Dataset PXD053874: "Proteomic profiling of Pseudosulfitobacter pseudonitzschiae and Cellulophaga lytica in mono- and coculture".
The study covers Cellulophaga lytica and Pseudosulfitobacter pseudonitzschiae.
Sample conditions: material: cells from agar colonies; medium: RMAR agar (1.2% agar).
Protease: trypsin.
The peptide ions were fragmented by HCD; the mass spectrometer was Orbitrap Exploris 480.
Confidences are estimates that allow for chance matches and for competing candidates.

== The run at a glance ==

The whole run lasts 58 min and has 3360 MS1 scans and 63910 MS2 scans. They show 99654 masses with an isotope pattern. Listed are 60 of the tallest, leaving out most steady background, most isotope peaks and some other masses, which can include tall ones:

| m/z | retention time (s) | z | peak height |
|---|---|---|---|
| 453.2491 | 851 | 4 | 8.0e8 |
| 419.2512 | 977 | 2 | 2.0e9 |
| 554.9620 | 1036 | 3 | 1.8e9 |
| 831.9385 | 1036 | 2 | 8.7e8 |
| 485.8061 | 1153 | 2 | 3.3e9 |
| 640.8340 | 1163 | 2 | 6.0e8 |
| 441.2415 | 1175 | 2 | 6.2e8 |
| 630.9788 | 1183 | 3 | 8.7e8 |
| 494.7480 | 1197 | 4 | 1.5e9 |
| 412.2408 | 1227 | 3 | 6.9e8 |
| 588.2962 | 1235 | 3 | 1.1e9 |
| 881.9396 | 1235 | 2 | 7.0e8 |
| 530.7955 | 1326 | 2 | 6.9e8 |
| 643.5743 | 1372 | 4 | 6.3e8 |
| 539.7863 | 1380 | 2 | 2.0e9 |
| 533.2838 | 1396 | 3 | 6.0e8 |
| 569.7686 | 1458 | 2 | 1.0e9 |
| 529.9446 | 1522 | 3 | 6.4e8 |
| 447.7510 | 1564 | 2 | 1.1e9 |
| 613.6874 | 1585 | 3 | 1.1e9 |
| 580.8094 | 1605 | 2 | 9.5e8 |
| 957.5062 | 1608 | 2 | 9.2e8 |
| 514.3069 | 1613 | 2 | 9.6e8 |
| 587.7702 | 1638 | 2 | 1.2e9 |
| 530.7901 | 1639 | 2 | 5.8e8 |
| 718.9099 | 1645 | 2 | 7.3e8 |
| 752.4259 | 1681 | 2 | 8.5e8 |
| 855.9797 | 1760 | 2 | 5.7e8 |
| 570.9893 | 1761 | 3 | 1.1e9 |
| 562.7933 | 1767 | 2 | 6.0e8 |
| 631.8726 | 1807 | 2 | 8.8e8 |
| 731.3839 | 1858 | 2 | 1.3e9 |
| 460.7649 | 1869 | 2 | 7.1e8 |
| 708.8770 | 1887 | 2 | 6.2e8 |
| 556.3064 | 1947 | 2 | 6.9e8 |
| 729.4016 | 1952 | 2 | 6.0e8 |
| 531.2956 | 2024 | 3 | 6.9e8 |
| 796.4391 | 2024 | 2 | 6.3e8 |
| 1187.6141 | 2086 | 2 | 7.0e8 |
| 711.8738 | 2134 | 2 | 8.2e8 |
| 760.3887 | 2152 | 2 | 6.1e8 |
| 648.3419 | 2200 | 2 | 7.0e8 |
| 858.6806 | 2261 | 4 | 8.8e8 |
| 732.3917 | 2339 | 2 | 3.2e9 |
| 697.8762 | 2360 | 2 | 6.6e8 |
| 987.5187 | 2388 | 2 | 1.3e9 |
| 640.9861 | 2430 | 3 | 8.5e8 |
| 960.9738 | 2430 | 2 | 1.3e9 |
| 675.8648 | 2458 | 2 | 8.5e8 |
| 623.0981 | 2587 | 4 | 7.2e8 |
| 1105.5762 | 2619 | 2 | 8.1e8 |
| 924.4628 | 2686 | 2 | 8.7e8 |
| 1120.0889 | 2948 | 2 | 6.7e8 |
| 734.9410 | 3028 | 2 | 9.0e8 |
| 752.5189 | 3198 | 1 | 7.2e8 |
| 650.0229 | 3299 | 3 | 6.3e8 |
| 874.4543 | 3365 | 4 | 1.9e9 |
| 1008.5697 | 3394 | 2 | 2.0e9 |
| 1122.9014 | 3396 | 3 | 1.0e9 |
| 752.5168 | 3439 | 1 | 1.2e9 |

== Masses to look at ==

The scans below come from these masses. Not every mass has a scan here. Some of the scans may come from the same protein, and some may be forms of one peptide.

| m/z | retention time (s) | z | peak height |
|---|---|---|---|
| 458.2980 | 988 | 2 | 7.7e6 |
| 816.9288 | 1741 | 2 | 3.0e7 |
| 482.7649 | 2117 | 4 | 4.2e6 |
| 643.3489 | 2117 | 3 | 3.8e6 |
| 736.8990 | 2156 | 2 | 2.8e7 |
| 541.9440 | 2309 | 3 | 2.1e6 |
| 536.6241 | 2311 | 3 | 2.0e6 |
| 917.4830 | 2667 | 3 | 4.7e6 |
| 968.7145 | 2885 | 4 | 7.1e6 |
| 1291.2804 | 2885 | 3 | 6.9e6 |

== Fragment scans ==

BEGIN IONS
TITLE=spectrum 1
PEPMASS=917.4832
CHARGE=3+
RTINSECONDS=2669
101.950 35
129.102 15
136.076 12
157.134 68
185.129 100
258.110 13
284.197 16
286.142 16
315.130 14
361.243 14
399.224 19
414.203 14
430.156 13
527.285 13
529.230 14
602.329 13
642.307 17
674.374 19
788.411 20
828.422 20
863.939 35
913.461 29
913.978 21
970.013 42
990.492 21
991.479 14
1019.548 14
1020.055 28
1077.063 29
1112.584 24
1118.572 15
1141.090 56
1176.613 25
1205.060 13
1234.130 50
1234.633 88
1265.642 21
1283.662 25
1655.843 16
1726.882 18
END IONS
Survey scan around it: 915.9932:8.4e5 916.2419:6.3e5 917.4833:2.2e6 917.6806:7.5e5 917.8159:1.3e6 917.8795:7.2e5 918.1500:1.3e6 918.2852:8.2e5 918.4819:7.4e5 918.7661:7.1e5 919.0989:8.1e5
Annotation: 361.243 is y3 | 674.374 is y6 | 788.411 is y7 | 990.492 is y9 | 1118.572 is y10 | 1265.642 is y11 | 1655.843 is y15 | 828.422 is y15++ | 1726.882 is y16 | 863.939 is y16++ | 913.461 is y17++ | 970.013 is y18++ | 1019.548 is y19++ | 1077.063 is y20++ | 1112.584 is y21++ | 1141.090 is y22++ | 1176.613 is y23++ | 1234.130 is y24++ | 1283.662 is y25++ | 185.129 is b2 | 284.197 is b3 | 399.224 is b4 | 527.285 is b6 | 129.102 is y1-H2O | 157.134 is a2 | 286.142 is int(VDA) | 315.130 is int(DAGA) | 1020.055 is y19++ iso1 | 1234.633 is y24++ iso1
Hits:
1) ALVDAGADVLVAGSFVFKSDNPTDTIK, 99%
Source protein: Ribulose-phosphate 3-epimerase (rpe, F0RDU3)

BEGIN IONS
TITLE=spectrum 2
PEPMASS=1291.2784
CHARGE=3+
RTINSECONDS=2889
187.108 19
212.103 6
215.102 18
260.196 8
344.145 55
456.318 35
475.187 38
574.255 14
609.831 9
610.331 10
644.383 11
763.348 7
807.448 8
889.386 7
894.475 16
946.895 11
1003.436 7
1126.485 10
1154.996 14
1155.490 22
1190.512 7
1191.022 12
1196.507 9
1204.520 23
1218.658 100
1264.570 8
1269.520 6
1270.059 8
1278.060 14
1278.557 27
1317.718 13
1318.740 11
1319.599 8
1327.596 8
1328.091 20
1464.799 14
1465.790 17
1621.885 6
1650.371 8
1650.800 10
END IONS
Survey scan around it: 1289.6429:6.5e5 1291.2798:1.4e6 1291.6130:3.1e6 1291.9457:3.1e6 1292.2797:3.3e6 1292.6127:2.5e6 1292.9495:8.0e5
Annotation: 260.196 is y2 | 456.318 is y4 | 644.383 is y6 | 807.448 is y7 | 894.475 is y8 | 1218.658 is y11 | 609.831 is y11++ | 1317.718 is y12 | 1464.799 is y13 | 215.102 is b2 | 344.145 is b3 | 475.187 is b4 | 574.255 is b5 | 889.386 is b8 | 946.895 is b16++ | 1003.436 is b17++ | 1126.485 is b19++ | 1154.996 is b20++ | 1204.520 is b21++ | 1278.060 is b22++ | 1327.596 is b23++ | 1269.520 is b22-NH3++ | 187.108 is a2 | 212.103 is int(PN) | 610.331 is y11++ iso1 | 1155.490 is b20++ iso1 | 1278.557 is b22++ iso1 | 1328.091 is b23++ iso1 | 1465.790 is y13 iso1
Hits:
1) DVEMVNNSEADWHHIDIMDGVFVPNISYGMPVLK, 99%
Source protein: Ribulose-phosphate 3-epimerase (rpe, F0RDU3)

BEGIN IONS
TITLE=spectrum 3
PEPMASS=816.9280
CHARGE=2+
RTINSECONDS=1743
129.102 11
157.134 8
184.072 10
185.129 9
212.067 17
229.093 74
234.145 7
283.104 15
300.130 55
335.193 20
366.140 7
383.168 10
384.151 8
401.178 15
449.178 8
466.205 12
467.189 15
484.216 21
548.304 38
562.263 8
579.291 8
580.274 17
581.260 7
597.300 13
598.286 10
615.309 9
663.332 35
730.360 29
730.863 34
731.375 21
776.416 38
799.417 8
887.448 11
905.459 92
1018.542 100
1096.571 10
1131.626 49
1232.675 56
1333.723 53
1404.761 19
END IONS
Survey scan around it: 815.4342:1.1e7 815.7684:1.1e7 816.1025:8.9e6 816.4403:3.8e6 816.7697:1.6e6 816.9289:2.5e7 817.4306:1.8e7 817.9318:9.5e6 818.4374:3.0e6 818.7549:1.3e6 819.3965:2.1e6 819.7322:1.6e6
Annotation: 234.145 is y2 | 335.193 is y3 | 548.304 is y6 | 663.332 is y7 | 776.416 is y8 | 905.459 is y9 | 1018.542 is y10 | 1131.626 is y11 | 1232.675 is y12 | 1333.723 is y13 | 1404.761 is y14 | 229.093 is b2 | 300.130 is b3 | 401.178 is b4 | 615.309 is b6 | 129.102 is y1-H2O | 887.448 is y9-H2O | 212.067 is b2-NH3 | 283.104 is b3-NH3 | 383.168 is b4-H2O | 384.151 is b4-NH3 | 484.216 is b5-H2O | 597.300 is b6-H2O | 598.286 is b6-NH3
Hits:
1) NNATTLIEIDGGVTSK, 99%
Source protein: Ribulose-phosphate 3-epimerase (rpe, F0RDU3)

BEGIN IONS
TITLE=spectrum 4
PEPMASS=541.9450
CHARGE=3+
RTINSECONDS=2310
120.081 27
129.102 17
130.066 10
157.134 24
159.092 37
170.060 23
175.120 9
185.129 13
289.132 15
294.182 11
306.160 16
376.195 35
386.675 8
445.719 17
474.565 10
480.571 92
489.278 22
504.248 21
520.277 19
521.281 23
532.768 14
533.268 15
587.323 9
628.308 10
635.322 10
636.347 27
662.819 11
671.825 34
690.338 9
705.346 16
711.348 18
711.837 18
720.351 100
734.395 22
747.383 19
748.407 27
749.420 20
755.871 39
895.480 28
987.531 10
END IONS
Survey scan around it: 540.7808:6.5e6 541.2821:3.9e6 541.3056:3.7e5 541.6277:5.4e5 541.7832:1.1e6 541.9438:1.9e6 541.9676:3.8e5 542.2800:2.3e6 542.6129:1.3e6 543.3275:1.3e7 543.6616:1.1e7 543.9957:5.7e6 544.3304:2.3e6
Annotation: 175.120 is y1 | 587.323 is y5 | 734.395 is y6 | 628.308 is y11++ | 671.825 is y12++ | 720.351 is y13++ | 480.571 is y13+++ | 755.871 is y14++ | 504.248 is y14+++ | 185.129 is b2 | 662.819 is y12-H2O++ | 711.348 is y13-H2O++ | 711.837 is y13-NH3++ | 157.134 is a2 | 120.081 is immonium F
Hits:
1) IAPSLLAADFGNLQR and a calcium ion in place of two protons (+37.947 Da), position not fixed by the fragments, 90%
Source protein: Ribulose-phosphate 3-epimerase (rpe, F0RDU3)

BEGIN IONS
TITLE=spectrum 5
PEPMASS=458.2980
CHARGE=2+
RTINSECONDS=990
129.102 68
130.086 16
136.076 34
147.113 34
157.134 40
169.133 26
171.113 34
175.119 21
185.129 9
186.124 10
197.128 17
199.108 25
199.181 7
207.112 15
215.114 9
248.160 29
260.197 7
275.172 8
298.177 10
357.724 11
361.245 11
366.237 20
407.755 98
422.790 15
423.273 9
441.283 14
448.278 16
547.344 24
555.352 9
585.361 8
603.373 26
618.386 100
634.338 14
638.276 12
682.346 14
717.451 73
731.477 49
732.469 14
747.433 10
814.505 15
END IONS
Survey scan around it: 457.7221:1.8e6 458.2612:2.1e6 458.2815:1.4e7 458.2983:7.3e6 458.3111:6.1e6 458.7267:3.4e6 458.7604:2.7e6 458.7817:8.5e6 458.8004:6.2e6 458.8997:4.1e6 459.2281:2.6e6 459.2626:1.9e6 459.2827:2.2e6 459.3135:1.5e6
Annotation: 147.113 is y1 | 248.160 is y2 | 361.245 is y3 | 603.373 is y5 | 366.237 is y6++ | 185.129 is b2 | 555.352 is b5 | 129.102 is y1-H2O | 130.086 is y1-NH3 | 585.361 is y5-H2O | 357.724 is y6-NH3++ | 157.134 is a2
Hits:
1) ALKELITK, 99%
Source protein: Ribulose-phosphate 3-epimerase (rpe, F0RDU3)
Probably co-isolated: TPVAVSTIK [z=2] - 199.108 is b2 | 260.197 is y2 | 298.177 is b3 | 448.278 is y4 | 547.344 is y5 | 618.386 is y6 | 717.451 is y7 | 814.505 is y8

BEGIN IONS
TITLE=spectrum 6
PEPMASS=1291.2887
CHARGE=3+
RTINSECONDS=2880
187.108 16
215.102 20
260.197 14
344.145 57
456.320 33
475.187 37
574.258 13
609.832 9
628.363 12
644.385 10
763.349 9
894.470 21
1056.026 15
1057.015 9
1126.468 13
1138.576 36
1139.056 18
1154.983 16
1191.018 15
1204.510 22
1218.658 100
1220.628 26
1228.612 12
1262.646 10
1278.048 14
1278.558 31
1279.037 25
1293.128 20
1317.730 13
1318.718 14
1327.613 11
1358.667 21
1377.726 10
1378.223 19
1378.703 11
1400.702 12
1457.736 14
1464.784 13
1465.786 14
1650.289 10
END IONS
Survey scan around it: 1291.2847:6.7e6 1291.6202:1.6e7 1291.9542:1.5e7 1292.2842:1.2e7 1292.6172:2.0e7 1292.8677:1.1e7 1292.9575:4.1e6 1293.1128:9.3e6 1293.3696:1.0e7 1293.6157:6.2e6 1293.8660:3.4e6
The same precursor as scan 2 and at about the same time. Recurring here: that scan's y2, y4, y6, y8, y11, y11++, y12 and y13.
Annotation: 260.197 is y2 | 456.320 is y4 | 644.385 is y6 | 894.470 is y8 | 1218.658 is y11 | 609.832 is y11++ | 1317.730 is y12 | 1464.784 is y13 | 215.102 is b2 | 344.145 is b3 | 475.187 is b4 | 574.258 is b5 | 1126.468 is b19++ | 1154.983 is b20++ | 1204.510 is b21++ | 1278.048 is b22++ | 187.108 is a2 | 1278.558 is b22++ iso1 | 1465.786 is y13 iso1
Hits:
1) DVEMVNNSEADWHHIDIMDGVFVPNISYGMPVLK, 90%
Source protein: Ribulose-phosphate 3-epimerase (rpe, F0RDU3)

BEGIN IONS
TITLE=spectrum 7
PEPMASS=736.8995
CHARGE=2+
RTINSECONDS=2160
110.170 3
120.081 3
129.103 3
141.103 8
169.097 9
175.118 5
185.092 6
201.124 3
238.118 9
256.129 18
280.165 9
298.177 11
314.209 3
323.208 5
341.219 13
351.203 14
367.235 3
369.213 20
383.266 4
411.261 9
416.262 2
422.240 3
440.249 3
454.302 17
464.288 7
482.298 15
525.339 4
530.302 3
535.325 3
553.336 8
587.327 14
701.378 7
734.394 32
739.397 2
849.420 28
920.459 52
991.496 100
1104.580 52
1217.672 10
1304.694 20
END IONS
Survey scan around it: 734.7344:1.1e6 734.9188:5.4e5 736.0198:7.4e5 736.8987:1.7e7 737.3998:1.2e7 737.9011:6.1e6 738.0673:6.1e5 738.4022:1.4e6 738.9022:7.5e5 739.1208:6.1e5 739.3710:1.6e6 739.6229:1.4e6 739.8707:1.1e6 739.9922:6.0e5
Against scan 4, the neutral mass is about 151.03 Da lighter. The peaks in common include scan 4's y1, y5 and y6.
Annotation: 175.118 is y1 | 416.262 is y3 | 530.302 is y4 | 587.327 is y5 | 734.394 is y6 | 849.420 is y7 | 920.459 is y8 | 991.496 is y9 | 1104.580 is y10 | 1217.672 is y11 | 1304.694 is y12 | 701.378 is y13++ | 169.097 is b2 | 256.129 is b3 | 369.213 is b4 | 482.298 is b5 | 553.336 is b6 | 739.397 is b8 | 238.118 is b3-H2O | 351.203 is b4-H2O | 464.288 is b5-H2O | 535.325 is b6-H2O | 141.103 is a2 | 341.219 is a4 | 454.302 is a5 | 525.339 is a6 | 185.092 is int(PS) | 201.124 is int(SL) | 280.165 is int(PSL-H2O) | 298.177 is int(PSL) | 314.209 is int(SLL) | 411.261 is int(PSLL) | 120.081 is immonium F
Hits:
1) APSLLAADFGNLQR, 99%
Source protein: Ribulose-phosphate 3-epimerase (rpe, F0RDU3)

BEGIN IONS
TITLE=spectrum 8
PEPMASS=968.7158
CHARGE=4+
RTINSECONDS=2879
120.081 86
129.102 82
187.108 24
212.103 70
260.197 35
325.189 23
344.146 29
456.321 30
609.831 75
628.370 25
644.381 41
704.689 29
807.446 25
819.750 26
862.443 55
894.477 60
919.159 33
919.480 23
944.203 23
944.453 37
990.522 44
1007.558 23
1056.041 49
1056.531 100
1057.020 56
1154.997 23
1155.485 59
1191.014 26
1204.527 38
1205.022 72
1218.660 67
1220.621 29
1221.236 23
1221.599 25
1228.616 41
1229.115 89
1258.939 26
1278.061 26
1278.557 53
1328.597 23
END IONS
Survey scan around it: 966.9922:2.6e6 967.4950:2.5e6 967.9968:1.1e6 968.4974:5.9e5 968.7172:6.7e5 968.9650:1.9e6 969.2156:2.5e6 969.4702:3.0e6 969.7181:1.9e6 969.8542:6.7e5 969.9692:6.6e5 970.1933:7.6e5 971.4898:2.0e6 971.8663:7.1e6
The same neutral mass as scan 6, in a different charge state and at about the same time. Recurring here: that scan's b21++, b22++, y2, y4, y6, y8, y11 and y11++.
Annotation: 260.197 is y2 | 456.321 is y4 | 644.381 is y6 | 807.446 is y7 | 894.477 is y8 | 1007.558 is y9 | 1218.660 is y11 | 609.831 is y11++ | 990.522 is y18++ | 344.146 is b3 | 1154.997 is b20++ | 1204.527 is b21++ | 1278.061 is b22++ | 129.102 is y1-H2O | 187.108 is a2 | 325.189 is int(PNI) | 120.081 is immonium F | 1205.022 is b21++ iso1 | 1278.557 is b22++ iso1
Hits:
1) DVEMVNNSEADWHHIDIMDGVFVPNISYGMPVLK, 90%
Source protein: Ribulose-phosphate 3-epimerase (rpe, F0RDU3)

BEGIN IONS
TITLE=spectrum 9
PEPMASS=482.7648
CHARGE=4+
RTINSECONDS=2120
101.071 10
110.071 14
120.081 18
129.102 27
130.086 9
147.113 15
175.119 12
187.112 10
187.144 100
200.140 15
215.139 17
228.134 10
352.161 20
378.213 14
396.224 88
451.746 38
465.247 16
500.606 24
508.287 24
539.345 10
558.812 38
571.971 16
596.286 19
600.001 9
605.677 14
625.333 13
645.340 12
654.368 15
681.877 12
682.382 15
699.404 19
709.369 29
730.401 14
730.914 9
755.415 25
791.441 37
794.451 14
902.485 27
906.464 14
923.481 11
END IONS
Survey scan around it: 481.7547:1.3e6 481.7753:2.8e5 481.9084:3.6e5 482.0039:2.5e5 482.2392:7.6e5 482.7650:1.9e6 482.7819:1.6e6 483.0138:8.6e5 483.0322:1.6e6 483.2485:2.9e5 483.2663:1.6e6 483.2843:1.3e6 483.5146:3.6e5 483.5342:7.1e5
Annotation: 147.113 is y1 | 791.441 is y6 | 396.224 is y6++ | 906.464 is y7 | 625.333 is y10++ | 681.877 is y11++ | 500.606 is y12+++ | 571.971 is y14+++ | 215.139 is b2 | 129.102 is y1-H2O | 130.086 is y1-NH3 | 187.144 is a2 | 352.161 is int(DVH) | 465.247 is int(LDVH) | 645.340 is int(PDRYI) | 110.071 is immonium H | 682.382 is y11++ iso1
Hits:
1) TLDVHLMIVDPDRYIK, 90%
Source protein: Ribulose-phosphate 3-epimerase (rpe, F0RDU3)

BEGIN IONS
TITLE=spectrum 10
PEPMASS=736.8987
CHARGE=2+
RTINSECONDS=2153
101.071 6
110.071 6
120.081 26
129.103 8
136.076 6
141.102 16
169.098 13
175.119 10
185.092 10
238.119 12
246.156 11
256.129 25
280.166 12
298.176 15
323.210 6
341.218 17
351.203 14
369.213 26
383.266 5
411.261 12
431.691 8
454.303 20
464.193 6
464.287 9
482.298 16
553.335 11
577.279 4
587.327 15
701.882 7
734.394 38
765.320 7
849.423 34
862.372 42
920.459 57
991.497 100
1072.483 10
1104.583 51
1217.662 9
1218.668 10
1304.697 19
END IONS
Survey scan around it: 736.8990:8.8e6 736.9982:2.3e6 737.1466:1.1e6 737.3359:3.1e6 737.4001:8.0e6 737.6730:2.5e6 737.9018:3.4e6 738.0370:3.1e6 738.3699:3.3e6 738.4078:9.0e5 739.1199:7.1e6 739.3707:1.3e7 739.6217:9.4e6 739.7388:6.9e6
Same precursor as scan 7 and at about the same time. Shared peaks include scan 7's y5, y6, y7, y8, y9, y10, y11 and y12.
Annotation: 175.119 is y1 | 587.327 is y5 | 734.394 is y6 | 849.423 is y7 | 920.459 is y8 | 991.497 is y9 | 1104.583 is y10 | 1217.662 is y11 | 1304.697 is y12 | 169.098 is b2 | 256.129 is b3 | 369.213 is b4 | 482.298 is b5 | 553.335 is b6 | 238.119 is b3-H2O | 351.203 is b4-H2O | 464.287 is b5-H2O | 141.102 is a2 | 341.218 is a4 | 454.303 is a5 | 185.092 is int(PS) | 280.166 is int(PSL-H2O) | 298.176 is int(PSL) | 411.261 is int(PSLL) | 101.071 is immonium Q | 120.081 is immonium F | 1218.668 is y11 iso1
Hits:
1) APSLLAADFGNLQR, 99%
Source protein: Ribulose-phosphate 3-epimerase (rpe, F0RDU3)

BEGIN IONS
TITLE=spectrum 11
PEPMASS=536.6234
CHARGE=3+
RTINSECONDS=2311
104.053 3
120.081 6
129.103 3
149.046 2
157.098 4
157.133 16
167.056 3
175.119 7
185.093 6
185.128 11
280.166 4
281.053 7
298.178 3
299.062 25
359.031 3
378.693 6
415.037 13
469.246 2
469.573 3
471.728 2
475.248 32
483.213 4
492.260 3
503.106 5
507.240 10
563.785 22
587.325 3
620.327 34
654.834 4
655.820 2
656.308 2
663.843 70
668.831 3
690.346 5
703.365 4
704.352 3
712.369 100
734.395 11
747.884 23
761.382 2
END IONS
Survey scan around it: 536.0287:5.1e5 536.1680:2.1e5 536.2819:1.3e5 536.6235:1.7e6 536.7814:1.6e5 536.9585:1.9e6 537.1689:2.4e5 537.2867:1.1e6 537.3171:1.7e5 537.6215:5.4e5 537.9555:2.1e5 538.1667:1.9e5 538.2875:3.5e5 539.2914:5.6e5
Compared with scan 4, the neutral mass is about 15.96 Da lighter. Recurring here: scan 4's b2, y1, y5 and y6. Shifted by that mass, divided by the ion's charge: that scan's y11++ to 620.327, y12++ to 663.843, y13++ to 712.369, y13+++ to 475.248, y14++ to 747.884.
Annotation: 175.119 is y1 | 587.325 is y5 | 734.395 is y6 | 471.728 is y8++ | 507.240 is y9++ | 563.785 is y10++ | 620.327 is y11++ | 663.843 is y12++ | 712.369 is y13++ | 475.248 is y13+++ | 747.884 is y14++ | 185.128 is b2 | 654.834 is y12-H2O++ | 703.365 is y13-H2O++ | 157.133 is a2 | 157.098 is int(PS-CO) | 185.093 is int(PS) | 280.166 is int(PSL-H2O) | 298.178 is int(PSL) | 120.081 is immonium F
Hits:
1) IAPSLLAADFGNLQR with a sodium ion in place of a proton (+21.982 Da); the site is not settled, 90%
Source protein: Ribulose-phosphate 3-epimerase (rpe, F0RDU3)

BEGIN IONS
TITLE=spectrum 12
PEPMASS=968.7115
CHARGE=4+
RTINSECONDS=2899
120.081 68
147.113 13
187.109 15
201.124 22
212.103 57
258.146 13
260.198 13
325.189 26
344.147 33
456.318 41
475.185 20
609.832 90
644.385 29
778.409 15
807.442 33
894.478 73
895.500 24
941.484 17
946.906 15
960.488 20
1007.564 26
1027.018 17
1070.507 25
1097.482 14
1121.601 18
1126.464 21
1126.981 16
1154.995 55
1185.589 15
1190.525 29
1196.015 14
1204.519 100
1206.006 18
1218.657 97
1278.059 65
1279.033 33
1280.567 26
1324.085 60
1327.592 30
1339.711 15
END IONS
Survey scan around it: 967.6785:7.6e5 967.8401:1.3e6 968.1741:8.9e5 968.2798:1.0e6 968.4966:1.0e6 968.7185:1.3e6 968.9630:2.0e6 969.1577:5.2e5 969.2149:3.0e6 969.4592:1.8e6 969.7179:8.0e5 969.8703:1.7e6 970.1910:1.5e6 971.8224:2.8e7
Same neutral mass as scan 2, in a different charge state and at about the same time. Recurring here: that scan's b23++, y2, y4, y6, y7, y8, y11 and y11++.
Annotation: 147.113 is y1 | 260.198 is y2 | 456.318 is y4 | 644.385 is y6 | 807.442 is y7 | 894.478 is y8 | 1007.564 is y9 | 1121.601 is y10 | 1218.657 is y11 | 609.832 is y11++ | 344.147 is b3 | 475.185 is b4 | 946.906 is b16++ | 1126.464 is b19++ | 1154.995 is b20++ | 1204.519 is b21++ | 1278.059 is b22++ | 1327.592 is b23++ | 1196.015 is b21-NH3++ | 187.109 is a2 | 201.124 is int(IS) | 212.103 is int(PN) | 325.189 is int(PNI) | 120.081 is immonium F
Hits:
1) DVEMVNNSEADWHHIDIMDGVFVPNISYGMPVLK, 90%
Source protein: Ribulose-phosphate 3-epimerase (rpe, F0RDU3)

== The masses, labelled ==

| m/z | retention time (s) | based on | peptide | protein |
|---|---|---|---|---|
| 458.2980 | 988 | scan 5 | ALKELITK | rpe |
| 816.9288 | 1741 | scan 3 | NNATTLIEIDGGVTSK | rpe |
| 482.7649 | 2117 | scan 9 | TLDVHLMIVDPDRYIK | rpe |
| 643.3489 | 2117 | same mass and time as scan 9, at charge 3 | TLDVHLMIVDPDRYIK | rpe |
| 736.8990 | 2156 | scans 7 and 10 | APSLLAADFGNLQR | rpe |
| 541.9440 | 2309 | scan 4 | IAPSLLAADFGNLQR + a calcium ion in place of two protons (+37.947 Da) (site open) | rpe |
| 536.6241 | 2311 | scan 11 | IAPSLLAADFGNLQR plus a sodium ion in place of a proton (+21.982 Da), site not determined | rpe |
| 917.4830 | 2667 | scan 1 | ALVDAGADVLVAGSFVFKSDNPTDTIK | rpe |
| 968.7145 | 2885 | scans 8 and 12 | DVEMVNNSEADWHHIDIMDGVFVPNISYGMPVLK | rpe |
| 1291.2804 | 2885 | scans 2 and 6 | DVEMVNNSEADWHHIDIMDGVFVPNISYGMPVLK | rpe |

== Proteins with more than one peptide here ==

- Scans 1, 2, 3, 4, 5, 6, 7, 8, 9, 10, 11 and 12: 7 peptides of Ribulose-phosphate 3-epimerase (rpe, F0RDU3). These scans cover residues 6-54, 63-78, 159-182 and 186-212 of its 219 residues.